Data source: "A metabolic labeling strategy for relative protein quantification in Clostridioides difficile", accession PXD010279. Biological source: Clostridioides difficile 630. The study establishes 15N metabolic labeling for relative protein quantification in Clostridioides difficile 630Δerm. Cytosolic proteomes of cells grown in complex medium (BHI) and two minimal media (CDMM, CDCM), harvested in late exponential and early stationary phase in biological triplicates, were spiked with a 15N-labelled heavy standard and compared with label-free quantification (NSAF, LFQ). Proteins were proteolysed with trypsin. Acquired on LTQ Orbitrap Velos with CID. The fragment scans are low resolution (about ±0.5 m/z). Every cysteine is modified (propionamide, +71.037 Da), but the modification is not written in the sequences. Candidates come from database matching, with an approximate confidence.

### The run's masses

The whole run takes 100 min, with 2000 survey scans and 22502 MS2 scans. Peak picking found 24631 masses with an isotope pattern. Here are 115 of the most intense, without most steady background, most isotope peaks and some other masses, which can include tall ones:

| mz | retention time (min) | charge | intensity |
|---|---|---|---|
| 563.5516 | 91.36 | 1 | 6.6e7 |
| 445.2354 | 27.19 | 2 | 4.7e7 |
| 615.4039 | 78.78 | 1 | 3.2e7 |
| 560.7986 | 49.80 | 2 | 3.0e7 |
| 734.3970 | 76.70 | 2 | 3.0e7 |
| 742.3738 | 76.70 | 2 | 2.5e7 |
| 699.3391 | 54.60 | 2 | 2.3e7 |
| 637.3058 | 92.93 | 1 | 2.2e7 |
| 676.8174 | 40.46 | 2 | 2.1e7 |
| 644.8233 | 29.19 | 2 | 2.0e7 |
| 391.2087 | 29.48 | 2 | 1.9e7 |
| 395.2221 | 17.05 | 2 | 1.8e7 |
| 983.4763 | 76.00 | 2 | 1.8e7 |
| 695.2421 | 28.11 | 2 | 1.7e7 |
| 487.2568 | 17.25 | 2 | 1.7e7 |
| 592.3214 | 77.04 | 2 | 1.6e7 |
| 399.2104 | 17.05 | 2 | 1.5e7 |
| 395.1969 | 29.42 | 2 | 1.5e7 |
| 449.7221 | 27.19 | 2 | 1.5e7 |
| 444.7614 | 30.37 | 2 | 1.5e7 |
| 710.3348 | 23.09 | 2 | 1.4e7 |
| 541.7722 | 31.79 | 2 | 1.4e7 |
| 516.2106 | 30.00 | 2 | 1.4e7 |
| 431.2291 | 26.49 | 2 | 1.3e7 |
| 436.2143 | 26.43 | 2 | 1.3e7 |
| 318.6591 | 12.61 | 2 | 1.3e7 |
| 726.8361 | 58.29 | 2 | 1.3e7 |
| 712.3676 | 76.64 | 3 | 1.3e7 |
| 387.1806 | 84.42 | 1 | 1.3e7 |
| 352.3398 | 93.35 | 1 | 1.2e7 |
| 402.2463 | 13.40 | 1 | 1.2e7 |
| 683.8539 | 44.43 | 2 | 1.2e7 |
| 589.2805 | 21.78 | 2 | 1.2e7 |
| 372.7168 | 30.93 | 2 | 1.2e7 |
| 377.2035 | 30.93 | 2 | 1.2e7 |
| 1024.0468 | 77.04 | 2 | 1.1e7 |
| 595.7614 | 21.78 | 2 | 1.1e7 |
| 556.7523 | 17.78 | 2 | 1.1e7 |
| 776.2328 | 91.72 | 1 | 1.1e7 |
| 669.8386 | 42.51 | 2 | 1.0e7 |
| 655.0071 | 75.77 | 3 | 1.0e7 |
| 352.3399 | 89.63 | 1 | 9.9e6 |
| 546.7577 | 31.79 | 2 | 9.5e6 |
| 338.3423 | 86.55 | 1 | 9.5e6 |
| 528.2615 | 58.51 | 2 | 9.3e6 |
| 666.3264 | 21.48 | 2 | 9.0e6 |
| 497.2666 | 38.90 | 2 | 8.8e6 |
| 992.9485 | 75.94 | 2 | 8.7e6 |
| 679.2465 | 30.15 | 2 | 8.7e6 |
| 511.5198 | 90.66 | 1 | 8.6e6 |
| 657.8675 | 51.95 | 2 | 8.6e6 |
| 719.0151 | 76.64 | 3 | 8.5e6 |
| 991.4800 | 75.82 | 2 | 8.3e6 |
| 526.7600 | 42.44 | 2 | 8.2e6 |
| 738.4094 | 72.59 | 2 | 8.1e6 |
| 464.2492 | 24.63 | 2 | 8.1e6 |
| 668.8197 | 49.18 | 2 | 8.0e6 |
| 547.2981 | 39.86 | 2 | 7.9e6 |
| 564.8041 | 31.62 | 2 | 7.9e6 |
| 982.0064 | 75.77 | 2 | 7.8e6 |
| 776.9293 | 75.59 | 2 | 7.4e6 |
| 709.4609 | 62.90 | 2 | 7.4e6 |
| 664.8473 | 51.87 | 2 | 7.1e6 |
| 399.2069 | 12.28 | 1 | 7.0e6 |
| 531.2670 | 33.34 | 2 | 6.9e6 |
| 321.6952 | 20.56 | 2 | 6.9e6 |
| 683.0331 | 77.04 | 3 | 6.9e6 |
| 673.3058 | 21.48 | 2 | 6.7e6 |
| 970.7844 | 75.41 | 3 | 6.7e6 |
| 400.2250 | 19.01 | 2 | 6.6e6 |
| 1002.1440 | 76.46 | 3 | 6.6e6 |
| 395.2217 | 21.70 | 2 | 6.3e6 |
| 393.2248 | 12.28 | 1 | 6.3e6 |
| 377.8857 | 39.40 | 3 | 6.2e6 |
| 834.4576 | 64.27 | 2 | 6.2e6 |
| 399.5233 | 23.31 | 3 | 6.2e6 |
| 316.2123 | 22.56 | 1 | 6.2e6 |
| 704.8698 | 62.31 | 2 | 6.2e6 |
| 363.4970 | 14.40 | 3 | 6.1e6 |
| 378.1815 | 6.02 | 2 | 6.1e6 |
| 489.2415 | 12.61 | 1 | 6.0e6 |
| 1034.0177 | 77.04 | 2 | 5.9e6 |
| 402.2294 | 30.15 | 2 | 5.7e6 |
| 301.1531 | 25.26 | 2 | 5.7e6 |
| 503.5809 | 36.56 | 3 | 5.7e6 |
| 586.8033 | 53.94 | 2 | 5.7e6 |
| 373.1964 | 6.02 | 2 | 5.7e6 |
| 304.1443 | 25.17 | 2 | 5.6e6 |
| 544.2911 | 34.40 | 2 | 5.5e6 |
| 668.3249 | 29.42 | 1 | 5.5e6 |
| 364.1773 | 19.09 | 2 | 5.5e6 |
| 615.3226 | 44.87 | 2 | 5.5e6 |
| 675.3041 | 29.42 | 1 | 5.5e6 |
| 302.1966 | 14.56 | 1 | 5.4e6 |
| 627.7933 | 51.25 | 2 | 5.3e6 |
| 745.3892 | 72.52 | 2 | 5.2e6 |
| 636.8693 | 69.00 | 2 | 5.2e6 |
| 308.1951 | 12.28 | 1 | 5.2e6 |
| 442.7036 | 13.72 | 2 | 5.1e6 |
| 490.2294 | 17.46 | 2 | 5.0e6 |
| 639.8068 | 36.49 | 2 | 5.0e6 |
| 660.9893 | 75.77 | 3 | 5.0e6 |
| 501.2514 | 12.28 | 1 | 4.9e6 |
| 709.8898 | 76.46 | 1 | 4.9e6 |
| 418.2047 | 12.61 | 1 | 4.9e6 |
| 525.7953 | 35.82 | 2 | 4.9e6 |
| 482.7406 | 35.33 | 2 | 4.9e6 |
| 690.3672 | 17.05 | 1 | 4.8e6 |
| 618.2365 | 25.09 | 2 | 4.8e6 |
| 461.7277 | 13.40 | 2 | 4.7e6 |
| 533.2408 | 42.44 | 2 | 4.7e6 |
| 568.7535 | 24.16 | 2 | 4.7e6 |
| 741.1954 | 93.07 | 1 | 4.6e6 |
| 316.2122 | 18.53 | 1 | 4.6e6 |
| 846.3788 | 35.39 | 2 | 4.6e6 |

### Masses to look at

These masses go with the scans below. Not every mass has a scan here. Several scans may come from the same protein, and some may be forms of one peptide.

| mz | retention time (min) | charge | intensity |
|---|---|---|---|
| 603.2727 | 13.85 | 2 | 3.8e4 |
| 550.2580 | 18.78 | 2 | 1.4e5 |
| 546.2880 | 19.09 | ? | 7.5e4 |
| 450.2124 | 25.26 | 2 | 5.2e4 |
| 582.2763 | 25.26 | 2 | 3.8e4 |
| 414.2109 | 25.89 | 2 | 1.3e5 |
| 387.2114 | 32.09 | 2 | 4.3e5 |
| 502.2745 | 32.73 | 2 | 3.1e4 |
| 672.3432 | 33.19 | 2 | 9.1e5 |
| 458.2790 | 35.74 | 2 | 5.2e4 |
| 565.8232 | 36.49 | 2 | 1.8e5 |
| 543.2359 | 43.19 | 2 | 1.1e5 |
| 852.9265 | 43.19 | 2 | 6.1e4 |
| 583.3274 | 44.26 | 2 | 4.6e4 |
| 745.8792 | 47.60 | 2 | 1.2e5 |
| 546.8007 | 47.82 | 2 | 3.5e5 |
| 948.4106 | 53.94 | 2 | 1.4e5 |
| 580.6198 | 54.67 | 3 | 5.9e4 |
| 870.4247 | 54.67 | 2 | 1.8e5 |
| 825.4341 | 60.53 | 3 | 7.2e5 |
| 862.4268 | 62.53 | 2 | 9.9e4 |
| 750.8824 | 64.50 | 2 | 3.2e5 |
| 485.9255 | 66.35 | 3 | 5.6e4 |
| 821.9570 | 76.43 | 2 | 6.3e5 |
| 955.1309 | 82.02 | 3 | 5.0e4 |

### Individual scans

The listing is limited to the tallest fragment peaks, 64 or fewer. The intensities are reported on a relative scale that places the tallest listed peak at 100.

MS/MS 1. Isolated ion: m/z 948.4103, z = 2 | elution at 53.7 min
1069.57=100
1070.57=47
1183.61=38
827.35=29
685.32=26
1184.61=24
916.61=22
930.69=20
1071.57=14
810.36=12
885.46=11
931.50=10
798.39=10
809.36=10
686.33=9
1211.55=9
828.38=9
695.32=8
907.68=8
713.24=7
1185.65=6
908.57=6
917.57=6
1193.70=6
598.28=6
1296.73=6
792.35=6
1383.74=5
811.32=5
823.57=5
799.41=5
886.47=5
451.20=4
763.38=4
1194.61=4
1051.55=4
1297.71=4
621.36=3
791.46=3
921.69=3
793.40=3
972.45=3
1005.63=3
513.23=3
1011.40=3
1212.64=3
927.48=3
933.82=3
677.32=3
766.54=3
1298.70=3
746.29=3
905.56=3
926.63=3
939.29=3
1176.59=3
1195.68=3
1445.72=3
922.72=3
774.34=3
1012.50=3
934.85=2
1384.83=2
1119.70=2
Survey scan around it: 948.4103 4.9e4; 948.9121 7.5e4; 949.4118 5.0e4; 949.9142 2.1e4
Candidate sequences:
- YSDM[Oxidation]SLNPSSLSFM[Oxidation]ER (99%)
Ion assignments: 451.20 [y3], 598.28 [y4], 685.32 [y5], 798.39 [y6], 885.46 [y7], 972.45 [y8], 1069.57 [y9], 1183.61 [y10], 1296.73 [y11], 1383.74 [y12], 513.23 [b4], 713.24 [b6], 827.35 [b7], 1011.40 [b9], 1211.55 [b11], 1445.72 [b13], 1051.55 [y9-18], 695.32 [b6-18], 809.36 [b7-18], 810.36 [b7-17], 686.33 [y5+i], 811.32 [b7-17+i], 828.38 [b7+i], 886.47 [y7+i], 1012.50 [b9+i], 1070.57 [y9+i], 1184.61 [y10+i], 1212.64 [b11+i], 1297.71 [y11+i], 1384.83 [y12+i]

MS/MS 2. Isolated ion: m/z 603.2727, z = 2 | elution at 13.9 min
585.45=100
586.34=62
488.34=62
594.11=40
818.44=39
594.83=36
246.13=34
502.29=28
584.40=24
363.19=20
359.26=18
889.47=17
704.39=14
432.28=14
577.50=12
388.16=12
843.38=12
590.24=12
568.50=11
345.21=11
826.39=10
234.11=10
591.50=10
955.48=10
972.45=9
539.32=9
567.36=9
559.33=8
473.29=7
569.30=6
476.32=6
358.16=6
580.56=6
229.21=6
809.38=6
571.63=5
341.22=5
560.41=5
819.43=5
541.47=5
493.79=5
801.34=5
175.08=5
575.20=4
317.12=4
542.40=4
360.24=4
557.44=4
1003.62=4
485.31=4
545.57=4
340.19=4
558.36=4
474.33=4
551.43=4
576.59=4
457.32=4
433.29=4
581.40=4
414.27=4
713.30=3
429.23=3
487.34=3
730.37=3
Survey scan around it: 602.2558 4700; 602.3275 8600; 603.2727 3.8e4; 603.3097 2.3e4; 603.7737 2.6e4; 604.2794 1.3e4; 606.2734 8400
Candidate sequences:
- DSNANNNIESK (99%)
Ion assignments: 234.11 [y2], 363.19 [y3], 476.32 [y4], 590.24 [y5], 704.39 [y6], 818.44 [y7], 889.47 [y8], 1003.62 [y9], 317.12 [b3], 388.16 [b4], 730.37 [b7], 843.38 [b8], 972.45 [b9], 345.21 [y3-18], 801.34 [y7-17], 713.30 [b7-17], 826.39 [b8-17], 955.48 [b9-17], 175.08 [a2], 502.29 [b5 or y9^2], 594.11 [precursor-18^2], 819.43 [y7+i]

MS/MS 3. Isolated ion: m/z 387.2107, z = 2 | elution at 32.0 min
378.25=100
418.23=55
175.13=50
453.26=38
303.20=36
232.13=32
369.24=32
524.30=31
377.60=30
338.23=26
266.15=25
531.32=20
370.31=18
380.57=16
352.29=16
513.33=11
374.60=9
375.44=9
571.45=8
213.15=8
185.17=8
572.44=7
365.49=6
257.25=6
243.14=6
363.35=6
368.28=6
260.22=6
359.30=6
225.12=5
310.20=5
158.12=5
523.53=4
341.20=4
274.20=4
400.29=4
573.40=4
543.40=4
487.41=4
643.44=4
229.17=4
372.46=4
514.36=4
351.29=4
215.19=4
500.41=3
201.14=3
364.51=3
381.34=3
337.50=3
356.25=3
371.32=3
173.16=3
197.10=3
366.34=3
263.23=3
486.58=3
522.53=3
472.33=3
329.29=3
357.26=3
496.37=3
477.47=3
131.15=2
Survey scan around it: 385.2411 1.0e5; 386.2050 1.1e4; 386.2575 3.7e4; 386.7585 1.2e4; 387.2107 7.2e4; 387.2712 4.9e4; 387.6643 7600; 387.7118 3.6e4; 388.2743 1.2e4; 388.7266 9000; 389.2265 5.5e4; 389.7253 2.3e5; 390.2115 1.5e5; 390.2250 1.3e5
Candidate sequences:
- ELLDAGR (99%)
Ion assignments: 175.13 [y1], 232.13 [y2], 303.20 [y3], 418.23 [y4], 531.32 [y5], 266.15 [y5^2], 243.14 [b2], 356.25 [b3], 158.12 [y1-17], 400.29 [y4-18], 513.33 [y5-18], 225.12 [b2-18], 338.23 [b3-18], 453.26 [b4-18], 524.30 [b5-18], 378.25 [precursor-18^2]

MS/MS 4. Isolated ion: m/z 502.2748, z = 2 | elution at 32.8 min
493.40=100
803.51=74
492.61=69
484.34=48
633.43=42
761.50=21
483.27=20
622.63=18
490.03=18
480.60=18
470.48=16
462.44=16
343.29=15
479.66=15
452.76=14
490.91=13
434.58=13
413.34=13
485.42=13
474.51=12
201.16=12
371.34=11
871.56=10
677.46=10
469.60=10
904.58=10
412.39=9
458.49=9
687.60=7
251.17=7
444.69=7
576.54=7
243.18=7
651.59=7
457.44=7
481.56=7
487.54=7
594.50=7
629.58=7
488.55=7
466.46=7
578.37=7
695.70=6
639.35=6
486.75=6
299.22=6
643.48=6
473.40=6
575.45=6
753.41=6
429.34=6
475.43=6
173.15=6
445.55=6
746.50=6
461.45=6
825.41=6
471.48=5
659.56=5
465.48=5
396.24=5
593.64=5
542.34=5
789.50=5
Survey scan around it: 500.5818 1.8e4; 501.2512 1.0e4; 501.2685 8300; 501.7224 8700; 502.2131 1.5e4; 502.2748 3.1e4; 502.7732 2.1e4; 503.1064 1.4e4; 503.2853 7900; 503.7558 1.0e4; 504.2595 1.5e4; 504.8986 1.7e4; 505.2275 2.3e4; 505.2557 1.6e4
Candidate sequences:
- VTGIGNLSDK (99%)
Ion assignments: 462.44 [y4], 633.43 [y6], 746.50 [y7], 803.51 [y8], 904.58 [y9], 452.76 [y9^2], 201.16 [b2], 371.34 [b4], 542.34 [b6], 173.15 [a2], 343.29 [a4], 493.40 [precursor-18^2]

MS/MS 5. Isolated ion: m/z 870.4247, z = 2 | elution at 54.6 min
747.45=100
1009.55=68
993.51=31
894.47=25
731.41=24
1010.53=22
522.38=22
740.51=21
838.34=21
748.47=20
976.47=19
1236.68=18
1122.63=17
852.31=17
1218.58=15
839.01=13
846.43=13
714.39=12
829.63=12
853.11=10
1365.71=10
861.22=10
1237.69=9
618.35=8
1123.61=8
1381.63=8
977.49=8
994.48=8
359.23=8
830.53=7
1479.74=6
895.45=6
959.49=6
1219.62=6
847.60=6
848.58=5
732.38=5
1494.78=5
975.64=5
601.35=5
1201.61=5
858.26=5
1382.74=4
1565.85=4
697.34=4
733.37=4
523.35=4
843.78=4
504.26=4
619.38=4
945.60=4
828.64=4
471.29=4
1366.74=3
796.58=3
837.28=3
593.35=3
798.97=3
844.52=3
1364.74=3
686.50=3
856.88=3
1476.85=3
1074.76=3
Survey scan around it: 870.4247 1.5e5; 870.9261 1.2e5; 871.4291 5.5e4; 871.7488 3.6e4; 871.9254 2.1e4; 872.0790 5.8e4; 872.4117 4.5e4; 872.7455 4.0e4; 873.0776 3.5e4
Candidate sequences:
- FINENIDM[Oxidation]PGAYLAR (99%)
Ion assignments: 359.23 [y3], 522.38 [y4], 593.35 [y5], 747.45 [y7], 894.47 [y8], 1009.55 [y9], 1122.63 [y10], 1236.68 [y11], 1365.71 [y12], 1479.74 [y13], 740.51 [y13^2], 504.26 [b4], 618.35 [b5], 731.41 [b6], 846.43 [b7], 993.51 [b8], 1218.58 [b11], 1381.63 [b12], 1494.78 [b13], 1565.85 [b14], 601.35 [b5-17], 714.39 [b6-17], 976.47 [b8-17], 1201.61 [b11-17], 1364.74 [b12-17], 1476.85 [b13-18], 523.35 [y4+i], 619.38 [b5+i], 732.38 [b6+i], 748.47 [y7+i], 847.60 [b7+i], 895.45 [y8+i], 977.49 [b8-17+i], 994.48 [b8+i], 1010.53 [y9+i], 1123.61 [y10+i], 1237.69 [y11+i], 1366.74 [y12+i], 1382.74 [b12+i]

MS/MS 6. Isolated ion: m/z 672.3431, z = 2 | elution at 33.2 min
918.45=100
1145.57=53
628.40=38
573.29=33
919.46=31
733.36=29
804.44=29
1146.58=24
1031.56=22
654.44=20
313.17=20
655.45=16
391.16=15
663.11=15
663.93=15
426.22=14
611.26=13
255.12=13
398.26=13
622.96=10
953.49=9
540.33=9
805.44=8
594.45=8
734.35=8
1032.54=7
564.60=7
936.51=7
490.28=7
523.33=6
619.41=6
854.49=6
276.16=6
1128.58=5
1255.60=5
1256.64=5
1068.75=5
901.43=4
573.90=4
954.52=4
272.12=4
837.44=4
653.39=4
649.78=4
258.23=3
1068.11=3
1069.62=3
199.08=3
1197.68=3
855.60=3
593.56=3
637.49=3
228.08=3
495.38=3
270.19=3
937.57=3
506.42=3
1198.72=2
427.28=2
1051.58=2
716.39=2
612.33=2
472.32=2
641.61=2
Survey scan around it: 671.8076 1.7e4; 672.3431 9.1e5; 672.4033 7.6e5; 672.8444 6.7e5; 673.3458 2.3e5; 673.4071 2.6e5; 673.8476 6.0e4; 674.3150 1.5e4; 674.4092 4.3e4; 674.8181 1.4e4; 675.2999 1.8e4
Candidate sequences:
- VVNINANEVDEK (99%)
Ion assignments: 276.16 [y2], 391.16 [y3], 490.28 [y4], 619.41 [y5], 733.36 [y6], 804.44 [y7], 918.45 [y8], 1031.56 [y9], 1145.57 [y10], 573.29 [y10^2], 622.96 [y11^2], 199.08 [b2], 313.17 [b3], 426.22 [b4], 540.33 [b5], 611.26 [b6], 854.49 [b8], 953.49 [b9], 1197.68 [b11], 258.23 [y2-18], 472.32 [y4-18], 716.39 [y6-17], 901.43 [y8-17], 1128.58 [y10-17], 523.33 [b5-17], 594.45 [b6-17], 837.44 [b8-17], 936.51 [b9-17], 1051.58 [b10-17], 398.26 [a4], 663.11 [precursor-18^2], 427.28 [b4+i], 612.33 [b6+i], 734.35 [y6+i], 805.44 [y7+i], 855.60 [b8+i], 919.46 [y8+i], 937.57 [b9-17+i], 954.52 [b9+i], 1032.54 [y9+i], 1146.58 [y10+i], 1198.72 [b11+i]

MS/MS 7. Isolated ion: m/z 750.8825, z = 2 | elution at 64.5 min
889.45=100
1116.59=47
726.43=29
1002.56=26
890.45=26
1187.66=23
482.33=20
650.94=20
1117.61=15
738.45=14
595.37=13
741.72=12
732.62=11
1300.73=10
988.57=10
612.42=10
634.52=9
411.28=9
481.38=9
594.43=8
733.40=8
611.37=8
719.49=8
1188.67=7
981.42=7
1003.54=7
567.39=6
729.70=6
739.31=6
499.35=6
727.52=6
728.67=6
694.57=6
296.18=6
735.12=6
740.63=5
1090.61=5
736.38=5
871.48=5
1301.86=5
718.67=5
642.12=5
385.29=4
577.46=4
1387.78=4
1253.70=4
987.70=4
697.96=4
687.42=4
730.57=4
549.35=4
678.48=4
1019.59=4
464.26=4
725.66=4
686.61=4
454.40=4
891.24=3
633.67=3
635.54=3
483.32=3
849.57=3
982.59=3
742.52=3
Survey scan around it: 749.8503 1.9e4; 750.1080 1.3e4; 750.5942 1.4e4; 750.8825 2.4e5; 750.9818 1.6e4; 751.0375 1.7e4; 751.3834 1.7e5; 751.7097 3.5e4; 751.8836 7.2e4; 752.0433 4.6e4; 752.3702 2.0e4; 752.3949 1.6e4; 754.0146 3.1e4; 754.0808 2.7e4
Candidate sequences:
- ISLANLYDEAYTK (99%)
Ion assignments: 411.28 [y3], 611.37 [y5], 726.43 [y6], 889.45 [y7], 1002.56 [y8], 1116.59 [y9], 1187.66 [y10], 1300.73 [y11], 650.94 [y11^2], 1387.78 [y12], 694.57 [y12^2], 385.29 [b4], 499.35 [b5], 612.42 [b6], 1019.59 [b9], 1090.61 [b10], 1253.70 [b11], 464.26 [y4-18], 871.48 [y7-18], 296.18 [b3-18], 481.38 [b5-18], 595.37 [b6-17], 482.33 [y4 or b5-17], 594.43 [b6-18 or y10^2], 741.72 [precursor-18^2], 727.52 [y6+i], 1003.54 [y8+i], 1117.61 [y9+i], 1188.67 [y10+i], 1301.86 [y11+i]

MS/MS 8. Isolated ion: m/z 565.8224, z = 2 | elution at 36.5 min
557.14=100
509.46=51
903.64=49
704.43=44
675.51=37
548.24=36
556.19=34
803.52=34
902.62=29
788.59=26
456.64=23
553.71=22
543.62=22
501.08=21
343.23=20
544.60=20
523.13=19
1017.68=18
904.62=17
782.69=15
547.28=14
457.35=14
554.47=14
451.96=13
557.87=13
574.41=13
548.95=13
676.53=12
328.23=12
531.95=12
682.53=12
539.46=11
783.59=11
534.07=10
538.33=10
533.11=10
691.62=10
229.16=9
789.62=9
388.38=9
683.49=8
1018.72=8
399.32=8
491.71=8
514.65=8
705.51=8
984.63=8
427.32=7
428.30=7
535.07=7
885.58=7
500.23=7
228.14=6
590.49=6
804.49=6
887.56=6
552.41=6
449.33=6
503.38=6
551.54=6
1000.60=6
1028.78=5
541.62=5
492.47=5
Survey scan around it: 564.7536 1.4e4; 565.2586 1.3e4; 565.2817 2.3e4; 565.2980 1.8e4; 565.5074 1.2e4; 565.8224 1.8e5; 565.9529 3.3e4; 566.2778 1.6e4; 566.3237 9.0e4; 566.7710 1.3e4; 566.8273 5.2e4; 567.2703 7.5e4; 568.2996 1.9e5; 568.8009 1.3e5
Candidate sequences:
- INDLTGELKK (90%)
Ion assignments: 388.38 [y3], 574.41 [y5], 675.51 [y6], 788.59 [y7], 903.64 [y8], 1017.68 [y9], 509.46 [y9^2], 228.14 [b2], 343.23 [b3], 984.63 [b9], 885.58 [y8-18], 1000.60 [y9-17], 539.46 [b5-18], 557.14 [precursor-18^2], 676.53 [y6+i], 789.62 [y7+i], 904.62 [y8+i], 1018.72 [y9+i]

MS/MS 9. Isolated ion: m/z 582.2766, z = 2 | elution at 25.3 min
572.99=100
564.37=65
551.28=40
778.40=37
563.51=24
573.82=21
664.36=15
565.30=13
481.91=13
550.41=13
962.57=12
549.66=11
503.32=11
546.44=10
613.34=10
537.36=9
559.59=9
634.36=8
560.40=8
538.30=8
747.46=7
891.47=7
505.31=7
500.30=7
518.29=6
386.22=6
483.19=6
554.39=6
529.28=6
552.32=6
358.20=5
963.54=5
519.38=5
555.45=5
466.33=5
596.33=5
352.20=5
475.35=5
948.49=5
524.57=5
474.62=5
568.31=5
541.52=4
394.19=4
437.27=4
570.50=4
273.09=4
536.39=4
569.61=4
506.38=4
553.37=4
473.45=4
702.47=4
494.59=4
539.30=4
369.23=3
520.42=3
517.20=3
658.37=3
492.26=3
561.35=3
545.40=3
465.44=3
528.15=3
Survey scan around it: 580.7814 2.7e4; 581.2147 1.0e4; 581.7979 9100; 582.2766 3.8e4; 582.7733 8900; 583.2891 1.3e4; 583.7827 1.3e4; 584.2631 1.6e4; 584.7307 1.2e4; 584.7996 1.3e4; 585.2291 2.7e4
Candidate sequences:
- ASNLNINM[Oxidation]DR (99%)
Ion assignments: 437.27 [y3], 551.28 [y4], 664.36 [y5], 778.40 [y6], 891.47 [y7], 503.32 [y8^2], 386.22 [b4], 500.30 [b5], 613.34 [b6], 369.23 [b4-17], 483.19 [b5-17], 596.33 [b6-17], 358.20 [a4], 572.99 [precursor-18^2], 552.32 [y4+i]

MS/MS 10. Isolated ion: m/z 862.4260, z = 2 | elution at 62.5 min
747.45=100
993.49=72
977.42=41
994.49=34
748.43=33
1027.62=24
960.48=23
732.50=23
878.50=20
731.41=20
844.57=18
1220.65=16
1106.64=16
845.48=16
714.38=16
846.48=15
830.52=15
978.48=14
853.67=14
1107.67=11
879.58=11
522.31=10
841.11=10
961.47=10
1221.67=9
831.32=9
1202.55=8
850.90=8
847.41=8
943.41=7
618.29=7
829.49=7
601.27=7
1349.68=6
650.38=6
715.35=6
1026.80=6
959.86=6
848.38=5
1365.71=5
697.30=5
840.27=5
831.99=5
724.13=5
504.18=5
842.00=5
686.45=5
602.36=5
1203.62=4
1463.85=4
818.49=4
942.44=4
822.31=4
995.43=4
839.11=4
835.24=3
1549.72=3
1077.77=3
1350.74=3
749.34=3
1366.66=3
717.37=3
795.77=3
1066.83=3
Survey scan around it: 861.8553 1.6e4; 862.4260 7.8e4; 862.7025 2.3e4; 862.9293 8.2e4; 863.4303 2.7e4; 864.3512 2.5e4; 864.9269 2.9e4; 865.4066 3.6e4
Against scan 5, the neutral mass is about 16.00 Da lighter. Shared peaks include that scan's b5, b6, b7, y4 and y7. Shifted by that mass: scan 5's b8 to 977.42, b11 to 1202.55, b12 to 1365.71, b14 to 1549.72, y8 to 878.50.
Candidate sequences:
- FINENIDMPGAYLAR (99%)
Ion assignments: 522.31 [y4], 650.38 [y6], 747.45 [y7], 878.50 [y8], 993.49 [y9], 1106.64 [y10], 1220.65 [y11], 1349.68 [y12], 1463.85 [y13], 732.50 [y13^2], 618.29 [b5], 731.41 [b6], 846.48 [b7], 977.42 [b8], 1202.55 [b11], 1365.71 [b12], 1549.72 [b14], 601.27 [b5-17], 714.38 [b6-17], 829.49 [b7-17], 960.48 [b8-17], 818.49 [a7], 853.67 [precursor-18^2], 715.35 [b6-17+i], 748.43 [y7+i], 847.41 [b7+i], 879.58 [y8+i], 961.47 [b8-17+i], 978.48 [b8+i], 994.49 [y9+i], 1107.67 [y10+i], 1221.67 [y11+i], 1350.74 [y12+i], 1366.66 [b12+i]

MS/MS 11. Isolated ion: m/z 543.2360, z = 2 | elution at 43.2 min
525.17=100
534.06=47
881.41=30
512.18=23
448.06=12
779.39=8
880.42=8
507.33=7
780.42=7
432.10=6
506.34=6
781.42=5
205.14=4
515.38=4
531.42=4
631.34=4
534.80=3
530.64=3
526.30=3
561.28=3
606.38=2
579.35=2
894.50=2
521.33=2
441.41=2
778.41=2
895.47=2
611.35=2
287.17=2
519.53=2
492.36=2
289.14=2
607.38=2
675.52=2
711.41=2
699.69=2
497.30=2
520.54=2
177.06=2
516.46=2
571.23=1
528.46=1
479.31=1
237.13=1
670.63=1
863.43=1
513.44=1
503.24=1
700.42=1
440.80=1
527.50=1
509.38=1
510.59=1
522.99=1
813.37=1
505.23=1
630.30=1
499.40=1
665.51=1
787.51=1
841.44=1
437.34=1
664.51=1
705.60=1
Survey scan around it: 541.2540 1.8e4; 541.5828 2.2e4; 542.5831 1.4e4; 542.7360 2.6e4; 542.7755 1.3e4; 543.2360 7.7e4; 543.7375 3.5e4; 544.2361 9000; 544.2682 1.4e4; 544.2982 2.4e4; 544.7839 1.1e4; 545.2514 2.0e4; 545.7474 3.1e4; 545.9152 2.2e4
Candidate sequences: unassigned

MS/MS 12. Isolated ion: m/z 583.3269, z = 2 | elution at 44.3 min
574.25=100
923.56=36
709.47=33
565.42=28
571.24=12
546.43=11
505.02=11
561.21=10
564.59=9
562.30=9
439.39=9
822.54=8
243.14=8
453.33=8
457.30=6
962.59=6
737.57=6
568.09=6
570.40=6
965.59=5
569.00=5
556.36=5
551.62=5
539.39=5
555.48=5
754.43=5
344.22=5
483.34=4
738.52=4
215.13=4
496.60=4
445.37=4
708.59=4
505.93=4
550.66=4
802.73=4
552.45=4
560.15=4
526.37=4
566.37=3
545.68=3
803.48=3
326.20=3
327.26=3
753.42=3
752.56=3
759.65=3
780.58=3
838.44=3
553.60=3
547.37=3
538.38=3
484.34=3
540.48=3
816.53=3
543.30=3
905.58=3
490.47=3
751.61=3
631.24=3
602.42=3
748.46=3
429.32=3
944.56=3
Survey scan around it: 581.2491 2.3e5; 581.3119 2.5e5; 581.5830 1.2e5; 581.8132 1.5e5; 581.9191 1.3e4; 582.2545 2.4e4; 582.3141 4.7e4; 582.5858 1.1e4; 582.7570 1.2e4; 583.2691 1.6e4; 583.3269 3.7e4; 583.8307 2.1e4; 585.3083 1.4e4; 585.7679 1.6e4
Candidate sequences:
- LETIYTIQGK (99%)
Ion assignments: 445.37 [y4], 546.43 [y5], 709.47 [y6], 822.54 [y7], 923.56 [y8], 243.14 [b2], 344.22 [b3], 457.30 [b4], 962.59 [b8], 905.58 [y8-18], 326.20 [b3-18], 439.39 [b4-18], 602.42 [b5-18], 816.53 [b7-18], 944.56 [b8-18], 215.13 [a2], 429.32 [a4], 574.25 [precursor-18^2], 547.37 [y5+i]

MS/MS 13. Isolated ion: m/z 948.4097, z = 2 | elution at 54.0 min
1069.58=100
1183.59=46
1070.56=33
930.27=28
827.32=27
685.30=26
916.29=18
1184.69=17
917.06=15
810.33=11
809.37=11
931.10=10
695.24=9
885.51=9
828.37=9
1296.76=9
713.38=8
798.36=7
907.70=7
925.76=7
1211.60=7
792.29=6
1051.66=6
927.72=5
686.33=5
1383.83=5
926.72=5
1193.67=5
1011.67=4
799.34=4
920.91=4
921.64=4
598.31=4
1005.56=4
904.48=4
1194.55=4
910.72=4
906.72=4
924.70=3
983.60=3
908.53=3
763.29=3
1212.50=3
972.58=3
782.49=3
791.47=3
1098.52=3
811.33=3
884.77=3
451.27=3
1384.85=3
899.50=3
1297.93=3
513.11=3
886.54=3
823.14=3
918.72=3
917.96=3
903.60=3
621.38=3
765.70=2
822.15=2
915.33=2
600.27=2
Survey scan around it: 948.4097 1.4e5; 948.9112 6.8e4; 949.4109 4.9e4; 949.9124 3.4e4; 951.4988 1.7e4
Same precursor as scan 1 and at about the same time. The peaks in common include that scan's y5, y6, y7, y8, y9, y10, y11 and y12.
Candidate sequences:
- YSDM[Oxidation]SLNPSSLSFM[Oxidation]ER (99%)
Ion assignments: 451.27 [y3], 598.31 [y4], 685.30 [y5], 798.36 [y6], 885.51 [y7], 972.58 [y8], 1069.58 [y9], 1183.59 [y10], 1296.76 [y11], 1383.83 [y12], 600.27 [b5], 713.38 [b6], 827.32 [b7], 1098.52 [b10], 1211.60 [b11], 695.24 [b6-18], 809.37 [b7-18], 810.33 [b7-17], 1193.67 [b11-18], 686.33 [y5+i], 811.33 [b7-17+i], 828.37 [b7+i], 886.54 [y7+i], 1070.56 [y9+i], 1184.69 [y10+i], 1212.50 [b11+i], 1297.93 [y11+i], 1384.85 [y12+i]

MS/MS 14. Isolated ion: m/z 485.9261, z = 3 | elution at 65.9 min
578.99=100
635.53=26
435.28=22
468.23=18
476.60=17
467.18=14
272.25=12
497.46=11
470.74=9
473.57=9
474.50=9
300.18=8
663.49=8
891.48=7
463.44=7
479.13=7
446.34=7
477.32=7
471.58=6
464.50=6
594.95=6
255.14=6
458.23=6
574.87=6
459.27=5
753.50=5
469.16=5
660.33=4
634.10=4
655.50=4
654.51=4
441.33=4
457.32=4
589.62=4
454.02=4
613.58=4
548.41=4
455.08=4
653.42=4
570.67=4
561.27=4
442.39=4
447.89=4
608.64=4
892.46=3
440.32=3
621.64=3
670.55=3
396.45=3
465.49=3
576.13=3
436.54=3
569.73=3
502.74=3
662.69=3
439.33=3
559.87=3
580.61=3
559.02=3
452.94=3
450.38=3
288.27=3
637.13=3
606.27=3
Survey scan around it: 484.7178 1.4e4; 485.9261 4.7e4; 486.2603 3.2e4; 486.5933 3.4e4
Candidate sequences:
- WLYSDKDIFIR (99%)
Ion assignments: 288.27 [y2], 435.28 [y3], 548.41 [y4], 663.49 [y5], 497.46 [y8^2], 578.99 [y9^2], 635.53 [y10^2], 300.18 [b2], 272.25 [a2]

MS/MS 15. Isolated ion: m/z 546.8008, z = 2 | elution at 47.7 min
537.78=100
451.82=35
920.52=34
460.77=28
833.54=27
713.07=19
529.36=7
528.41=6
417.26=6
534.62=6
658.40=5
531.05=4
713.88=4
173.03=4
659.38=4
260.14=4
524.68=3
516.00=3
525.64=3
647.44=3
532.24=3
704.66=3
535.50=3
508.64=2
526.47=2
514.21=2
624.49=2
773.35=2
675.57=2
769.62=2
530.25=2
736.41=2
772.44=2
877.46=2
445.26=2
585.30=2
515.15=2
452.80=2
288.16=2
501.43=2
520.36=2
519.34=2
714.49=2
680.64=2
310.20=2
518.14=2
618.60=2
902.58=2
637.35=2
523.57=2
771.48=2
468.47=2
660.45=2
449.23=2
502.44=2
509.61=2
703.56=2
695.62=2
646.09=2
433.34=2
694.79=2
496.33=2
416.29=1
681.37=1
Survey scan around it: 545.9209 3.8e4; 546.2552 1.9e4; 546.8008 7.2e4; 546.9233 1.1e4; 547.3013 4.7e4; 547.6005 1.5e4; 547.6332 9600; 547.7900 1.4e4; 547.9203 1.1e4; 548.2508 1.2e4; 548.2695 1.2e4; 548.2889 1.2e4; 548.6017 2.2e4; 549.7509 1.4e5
Candidate sequences:
- TASPVDVLYK (80%)
Ion assignments: 833.54 [y7], 417.26 [y7^2], 920.52 [y8], 460.77 [y8^2], 173.03 [b2], 260.14 [b3], 451.82 [y8-18^2], 537.78 [precursor-18^2]

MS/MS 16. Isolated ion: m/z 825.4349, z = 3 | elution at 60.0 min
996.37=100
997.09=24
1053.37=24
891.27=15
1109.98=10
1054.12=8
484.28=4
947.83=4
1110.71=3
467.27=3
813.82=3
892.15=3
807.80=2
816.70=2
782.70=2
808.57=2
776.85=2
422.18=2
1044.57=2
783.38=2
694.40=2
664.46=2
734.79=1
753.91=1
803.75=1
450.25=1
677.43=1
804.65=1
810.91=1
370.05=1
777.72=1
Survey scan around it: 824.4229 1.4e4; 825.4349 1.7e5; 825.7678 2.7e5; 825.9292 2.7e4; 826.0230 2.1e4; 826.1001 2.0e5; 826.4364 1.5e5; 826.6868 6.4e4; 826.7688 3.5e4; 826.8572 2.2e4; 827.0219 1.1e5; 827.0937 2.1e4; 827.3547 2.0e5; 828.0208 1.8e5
Candidate sequences: no peptide assigned

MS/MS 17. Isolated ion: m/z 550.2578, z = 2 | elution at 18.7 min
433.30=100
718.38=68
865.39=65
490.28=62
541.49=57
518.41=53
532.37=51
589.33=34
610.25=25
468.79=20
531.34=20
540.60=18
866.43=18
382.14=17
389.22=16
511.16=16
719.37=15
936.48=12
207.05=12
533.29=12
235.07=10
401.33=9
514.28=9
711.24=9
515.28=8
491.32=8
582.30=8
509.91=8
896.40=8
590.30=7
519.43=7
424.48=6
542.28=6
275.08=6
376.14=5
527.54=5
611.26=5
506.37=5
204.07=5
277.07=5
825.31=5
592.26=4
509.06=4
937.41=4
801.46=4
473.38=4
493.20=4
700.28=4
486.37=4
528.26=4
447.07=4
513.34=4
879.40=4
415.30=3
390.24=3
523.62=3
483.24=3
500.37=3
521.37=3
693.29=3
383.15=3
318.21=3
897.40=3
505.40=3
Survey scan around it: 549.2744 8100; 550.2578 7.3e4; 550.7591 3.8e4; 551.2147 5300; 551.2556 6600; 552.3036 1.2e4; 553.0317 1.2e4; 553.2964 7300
Candidate sequences:
- YAM[Oxidation]EVTNAGK (99%)
Ion assignments: 204.07 [y2], 275.08 [y3], 389.22 [y4], 490.28 [y5], 589.33 [y6], 718.38 [y7], 865.39 [y8], 433.30 [y8^2], 936.48 [y9], 468.79 [y9^2], 235.07 [b2], 382.14 [b3], 511.16 [b4], 610.25 [b5], 711.24 [b6], 825.31 [b7], 896.40 [b8], 700.28 [y7-18], 493.20 [b4-18], 592.26 [b5-18], 693.29 [b6-18], 879.40 [b8-17], 207.05 [a2], 483.24 [a4], 582.30 [a5], 541.49 [precursor-18^2], 383.15 [b3+i], 390.24 [y4+i], 491.32 [y5+i], 590.30 [y6+i], 611.26 [b5+i], 719.37 [y7+i], 866.43 [y8+i], 897.40 [b8+i], 937.41 [y9+i]

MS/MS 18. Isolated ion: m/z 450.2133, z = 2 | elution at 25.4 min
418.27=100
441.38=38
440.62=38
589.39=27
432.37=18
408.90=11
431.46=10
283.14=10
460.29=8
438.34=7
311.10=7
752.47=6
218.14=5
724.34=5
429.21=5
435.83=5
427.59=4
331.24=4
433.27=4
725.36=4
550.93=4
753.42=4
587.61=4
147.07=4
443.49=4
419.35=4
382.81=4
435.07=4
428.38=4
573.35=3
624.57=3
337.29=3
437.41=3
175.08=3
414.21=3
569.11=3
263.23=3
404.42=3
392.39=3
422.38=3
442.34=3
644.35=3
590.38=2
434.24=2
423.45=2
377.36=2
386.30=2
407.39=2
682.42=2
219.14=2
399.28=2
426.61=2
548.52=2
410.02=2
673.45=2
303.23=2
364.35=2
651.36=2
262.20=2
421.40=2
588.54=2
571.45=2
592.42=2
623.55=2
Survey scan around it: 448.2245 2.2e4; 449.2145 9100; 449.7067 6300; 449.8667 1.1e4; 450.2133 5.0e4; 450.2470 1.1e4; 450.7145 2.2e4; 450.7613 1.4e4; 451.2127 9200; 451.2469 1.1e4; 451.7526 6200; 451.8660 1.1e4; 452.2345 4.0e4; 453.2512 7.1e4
Candidate sequences:
- M[Oxidation]YEELAK (99%)
Ion assignments: 147.07 [y1], 218.14 [y2], 331.24 [y3], 460.29 [y4], 589.39 [y5], 752.47 [y6], 311.10 [b2], 569.11 [b4], 682.42 [b5], 283.14 [a2], 441.38 [precursor-18^2], 590.38 [y5+i]

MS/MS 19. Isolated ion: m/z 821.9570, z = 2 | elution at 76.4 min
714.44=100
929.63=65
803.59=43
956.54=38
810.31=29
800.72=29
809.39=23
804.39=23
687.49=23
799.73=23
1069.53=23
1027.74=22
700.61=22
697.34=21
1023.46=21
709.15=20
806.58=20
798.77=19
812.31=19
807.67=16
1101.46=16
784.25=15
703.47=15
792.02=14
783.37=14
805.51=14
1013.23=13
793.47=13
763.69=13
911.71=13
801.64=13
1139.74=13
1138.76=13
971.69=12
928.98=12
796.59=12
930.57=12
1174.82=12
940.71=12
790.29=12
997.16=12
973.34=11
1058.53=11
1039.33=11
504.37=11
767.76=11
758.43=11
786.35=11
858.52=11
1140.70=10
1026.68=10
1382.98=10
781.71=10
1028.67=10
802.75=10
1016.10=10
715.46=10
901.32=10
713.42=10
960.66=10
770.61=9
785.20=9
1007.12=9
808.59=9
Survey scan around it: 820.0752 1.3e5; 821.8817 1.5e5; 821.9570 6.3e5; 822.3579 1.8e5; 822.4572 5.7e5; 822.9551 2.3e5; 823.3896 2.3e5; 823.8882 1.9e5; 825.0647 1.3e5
Candidate sequences:
- LLFEALELPINENK (99%)
Ion assignments: 504.37 [y4], 714.44 [y6], 956.54 [y8], 1069.53 [y9], 1140.70 [y10], 709.15 [y12^2], 687.49 [b6], 929.63 [b8], 1026.68 [b9], 1139.74 [b10], 715.46 [y6+i], 930.57 [b8+i]

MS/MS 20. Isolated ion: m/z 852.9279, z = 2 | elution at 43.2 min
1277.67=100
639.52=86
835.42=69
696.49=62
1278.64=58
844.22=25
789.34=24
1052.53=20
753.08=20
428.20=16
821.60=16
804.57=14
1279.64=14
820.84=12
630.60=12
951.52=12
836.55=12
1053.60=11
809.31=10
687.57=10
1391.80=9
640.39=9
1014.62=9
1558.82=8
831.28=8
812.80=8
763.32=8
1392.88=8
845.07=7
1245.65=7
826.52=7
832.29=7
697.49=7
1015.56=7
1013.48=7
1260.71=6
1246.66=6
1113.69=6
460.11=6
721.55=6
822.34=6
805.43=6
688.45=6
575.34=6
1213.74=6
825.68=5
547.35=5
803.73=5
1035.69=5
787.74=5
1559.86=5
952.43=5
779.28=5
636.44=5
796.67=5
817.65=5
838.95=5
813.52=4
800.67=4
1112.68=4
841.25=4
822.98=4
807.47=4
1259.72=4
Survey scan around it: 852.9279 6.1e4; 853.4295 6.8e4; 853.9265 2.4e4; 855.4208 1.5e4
Candidate sequences:
- ISINPQTM[Oxidation]NDDTLVK (99%)
Ion assignments: 575.34 [y5], 804.57 [y7], 951.52 [y8], 1052.53 [y9], 1277.67 [y11], 639.52 [y11^2], 1391.80 [y12], 696.49 [y12^2], 753.08 [y13^2], 796.67 [y14^2], 428.20 [b4], 1015.56 [b9], 1245.65 [b11], 1558.82 [b14], 1259.72 [y11-18], 1260.71 [y11-17], 630.60 [y11-18^2], 687.57 [y12-18^2], 636.44 [b6-17], 1112.68 [b10-18], 1113.69 [b10-17], 844.22 [precursor-18^2], 805.43 [y7+i], 952.43 [y8+i], 1053.60 [y9+i], 1246.66 [b11+i], 1278.64 [y11+i], 1392.88 [y12+i], 1559.86 [b14+i]

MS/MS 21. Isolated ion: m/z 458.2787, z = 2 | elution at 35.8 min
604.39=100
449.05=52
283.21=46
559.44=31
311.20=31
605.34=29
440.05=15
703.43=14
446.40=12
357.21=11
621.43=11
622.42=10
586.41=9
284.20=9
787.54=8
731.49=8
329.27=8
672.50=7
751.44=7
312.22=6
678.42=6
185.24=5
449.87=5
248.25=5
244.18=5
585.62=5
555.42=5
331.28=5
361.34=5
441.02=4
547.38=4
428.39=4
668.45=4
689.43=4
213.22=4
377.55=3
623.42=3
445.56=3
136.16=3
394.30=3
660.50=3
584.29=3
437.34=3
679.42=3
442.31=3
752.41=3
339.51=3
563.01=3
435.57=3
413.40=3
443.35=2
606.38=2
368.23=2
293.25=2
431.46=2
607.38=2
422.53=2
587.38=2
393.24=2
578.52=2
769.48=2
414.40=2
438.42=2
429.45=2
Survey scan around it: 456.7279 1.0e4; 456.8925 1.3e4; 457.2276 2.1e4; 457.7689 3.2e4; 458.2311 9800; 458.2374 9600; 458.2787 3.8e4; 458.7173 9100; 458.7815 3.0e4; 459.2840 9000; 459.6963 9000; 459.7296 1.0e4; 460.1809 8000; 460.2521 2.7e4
Candidate sequences:
- AGDIVVITK (99%)
Ion assignments: 248.25 [y2], 361.34 [y3], 559.44 [y5], 672.50 [y6], 787.54 [y7], 244.18 [b3], 357.21 [b4], 555.42 [b6], 668.45 [b7], 442.31 [y4-18], 751.44 [b8-18], 329.27 [a4], 449.05 [precursor-18^2], 752.41 [b8-18+i]

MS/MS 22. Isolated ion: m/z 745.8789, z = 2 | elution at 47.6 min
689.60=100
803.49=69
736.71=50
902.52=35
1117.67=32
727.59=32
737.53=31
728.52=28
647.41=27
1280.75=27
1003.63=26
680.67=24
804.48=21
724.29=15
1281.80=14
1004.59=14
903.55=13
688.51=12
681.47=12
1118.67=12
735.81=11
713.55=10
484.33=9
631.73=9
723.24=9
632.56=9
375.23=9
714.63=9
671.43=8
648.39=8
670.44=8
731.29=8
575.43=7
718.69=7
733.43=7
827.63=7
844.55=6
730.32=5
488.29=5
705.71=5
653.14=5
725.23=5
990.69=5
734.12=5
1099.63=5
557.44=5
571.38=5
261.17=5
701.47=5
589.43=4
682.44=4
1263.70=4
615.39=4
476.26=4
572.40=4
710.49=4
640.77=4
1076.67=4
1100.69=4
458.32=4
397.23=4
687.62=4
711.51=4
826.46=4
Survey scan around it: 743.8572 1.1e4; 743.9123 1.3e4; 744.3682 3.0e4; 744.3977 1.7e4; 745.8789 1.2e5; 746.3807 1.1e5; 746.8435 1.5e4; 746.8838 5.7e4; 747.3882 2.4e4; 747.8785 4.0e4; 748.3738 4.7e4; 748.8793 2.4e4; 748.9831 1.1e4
Candidate sequences:
- LPYNTVGVYSYSK (99%)
Ion assignments: 397.23 [y3], 484.33 [y4], 647.41 [y5], 803.49 [y7], 902.52 [y8], 1003.63 [y9], 1117.67 [y10], 1280.75 [y11], 689.60 [y12^2], 488.29 [b4], 589.43 [b5], 688.51 [b6], 844.55 [b8], 1099.63 [y10-18], 1263.70 [y11-17], 680.67 [y12-18^2], 571.38 [b5-18], 670.44 [b6-18], 671.43 [b6-17], 826.46 [b8-18], 827.63 [b8-17], 990.69 [b9-17], 1076.67 [b10-18], 736.71 [precursor-18^2], 648.39 [y5+i], 804.48 [y7+i], 903.55 [y8+i], 1004.59 [y9+i], 1118.67 [y10+i], 1281.80 [y11+i]

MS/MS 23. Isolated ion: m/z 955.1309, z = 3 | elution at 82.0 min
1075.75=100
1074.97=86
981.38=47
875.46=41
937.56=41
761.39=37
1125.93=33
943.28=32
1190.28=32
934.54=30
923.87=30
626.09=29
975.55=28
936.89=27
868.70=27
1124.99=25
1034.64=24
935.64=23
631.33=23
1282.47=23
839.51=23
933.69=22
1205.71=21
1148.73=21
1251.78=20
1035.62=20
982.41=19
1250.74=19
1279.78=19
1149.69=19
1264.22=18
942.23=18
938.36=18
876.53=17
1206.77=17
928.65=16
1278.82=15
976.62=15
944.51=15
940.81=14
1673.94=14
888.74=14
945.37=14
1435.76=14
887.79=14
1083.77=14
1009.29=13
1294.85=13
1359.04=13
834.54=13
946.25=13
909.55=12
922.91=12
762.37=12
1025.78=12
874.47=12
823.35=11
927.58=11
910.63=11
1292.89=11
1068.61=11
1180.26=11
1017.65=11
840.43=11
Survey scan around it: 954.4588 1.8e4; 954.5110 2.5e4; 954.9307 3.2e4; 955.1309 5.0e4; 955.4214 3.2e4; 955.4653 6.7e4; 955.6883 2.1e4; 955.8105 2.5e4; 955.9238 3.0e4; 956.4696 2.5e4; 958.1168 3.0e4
Candidate sequences: not identified

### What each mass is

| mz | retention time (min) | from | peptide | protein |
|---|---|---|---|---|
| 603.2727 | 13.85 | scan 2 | DSNANNNIESK | hemZ |
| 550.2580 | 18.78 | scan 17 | YAM[Oxidation]EVTNAGK | prdC |
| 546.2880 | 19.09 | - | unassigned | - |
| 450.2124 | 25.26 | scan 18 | M[Oxidation]YEELAK | 2-hydroxyacyl-CoA dehydratase (Q186V7) |
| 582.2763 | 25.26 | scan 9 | ASNLNINM[Oxidation]DR | hemZ |
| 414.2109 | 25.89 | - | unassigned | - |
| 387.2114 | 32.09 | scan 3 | ELLDAGR | Aminotransferase (Q182K1) |
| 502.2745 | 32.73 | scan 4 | VTGIGNLSDK | cwp29 |
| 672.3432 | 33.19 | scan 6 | VVNINANEVDEK | Aminotransferase (Q182K1) |
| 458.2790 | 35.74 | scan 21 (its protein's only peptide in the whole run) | AGDIVVITK | fusA1 (rests on one peptide) |
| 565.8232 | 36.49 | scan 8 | INDLTGELKK | Aminotransferase (Q182K1) |
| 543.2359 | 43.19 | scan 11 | unassigned | - |
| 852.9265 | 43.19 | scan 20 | ISINPQTM[Oxidation]NDDTLVK | hemZ |
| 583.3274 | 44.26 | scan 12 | LETIYTIQGK | cwp29 |
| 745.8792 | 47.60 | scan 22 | LPYNTVGVYSYSK | Aminotransferase (Q182K1) |
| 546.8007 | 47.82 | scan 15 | TASPVDVLYK (uncertain) | Aminotransferase (Q182K1), if the peptide is right |
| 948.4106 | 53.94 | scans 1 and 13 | YSDM[Oxidation]SLNPSSLSFM[Oxidation]ER | Aminotransferase (Q182K1) |
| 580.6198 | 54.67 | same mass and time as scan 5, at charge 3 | FINENIDM[Oxidation]PGAYLAR | Aminotransferase (Q182K1) |
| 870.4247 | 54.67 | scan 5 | FINENIDM[Oxidation]PGAYLAR | Aminotransferase (Q182K1) |
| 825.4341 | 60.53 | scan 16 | unassigned | - |
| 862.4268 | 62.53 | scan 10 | FINENIDMPGAYLAR | Aminotransferase (Q182K1) |
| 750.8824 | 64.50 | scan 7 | ISLANLYDEAYTK | Aminotransferase (Q182K1) |
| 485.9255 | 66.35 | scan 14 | WLYSDKDIFIR | htpG |
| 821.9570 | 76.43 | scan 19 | LLFEALELPINENK | Aminotransferase (Q182K1) |
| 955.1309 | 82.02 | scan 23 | unassigned | - |

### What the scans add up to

- Scans 1, 3, 5, 6, 7, 8, 10, 13, 19 and 22: 8 peptides of Aminotransferase (CD630_25150, Q182K1). These scans cover residues 39-45, 95-109, 226-237, 314-326, 350-359, 365-380, 433-446 and 509-521 of its 542 residues. Scan 15 may belong here too.
- Scans 2, 9 and 20: 3 peptides of Coproporphyrinogen III oxidase (hemZ, Q183H7). These scans cover residues 31-41, 312-326 and 392-401 of its 519 residues.
- Scans 4 and 12: 2 peptides of Cell surface protein cwp29 (cwp29, Q182K4). These scans cover residues 26-35 and 282-291 of its 456 residues.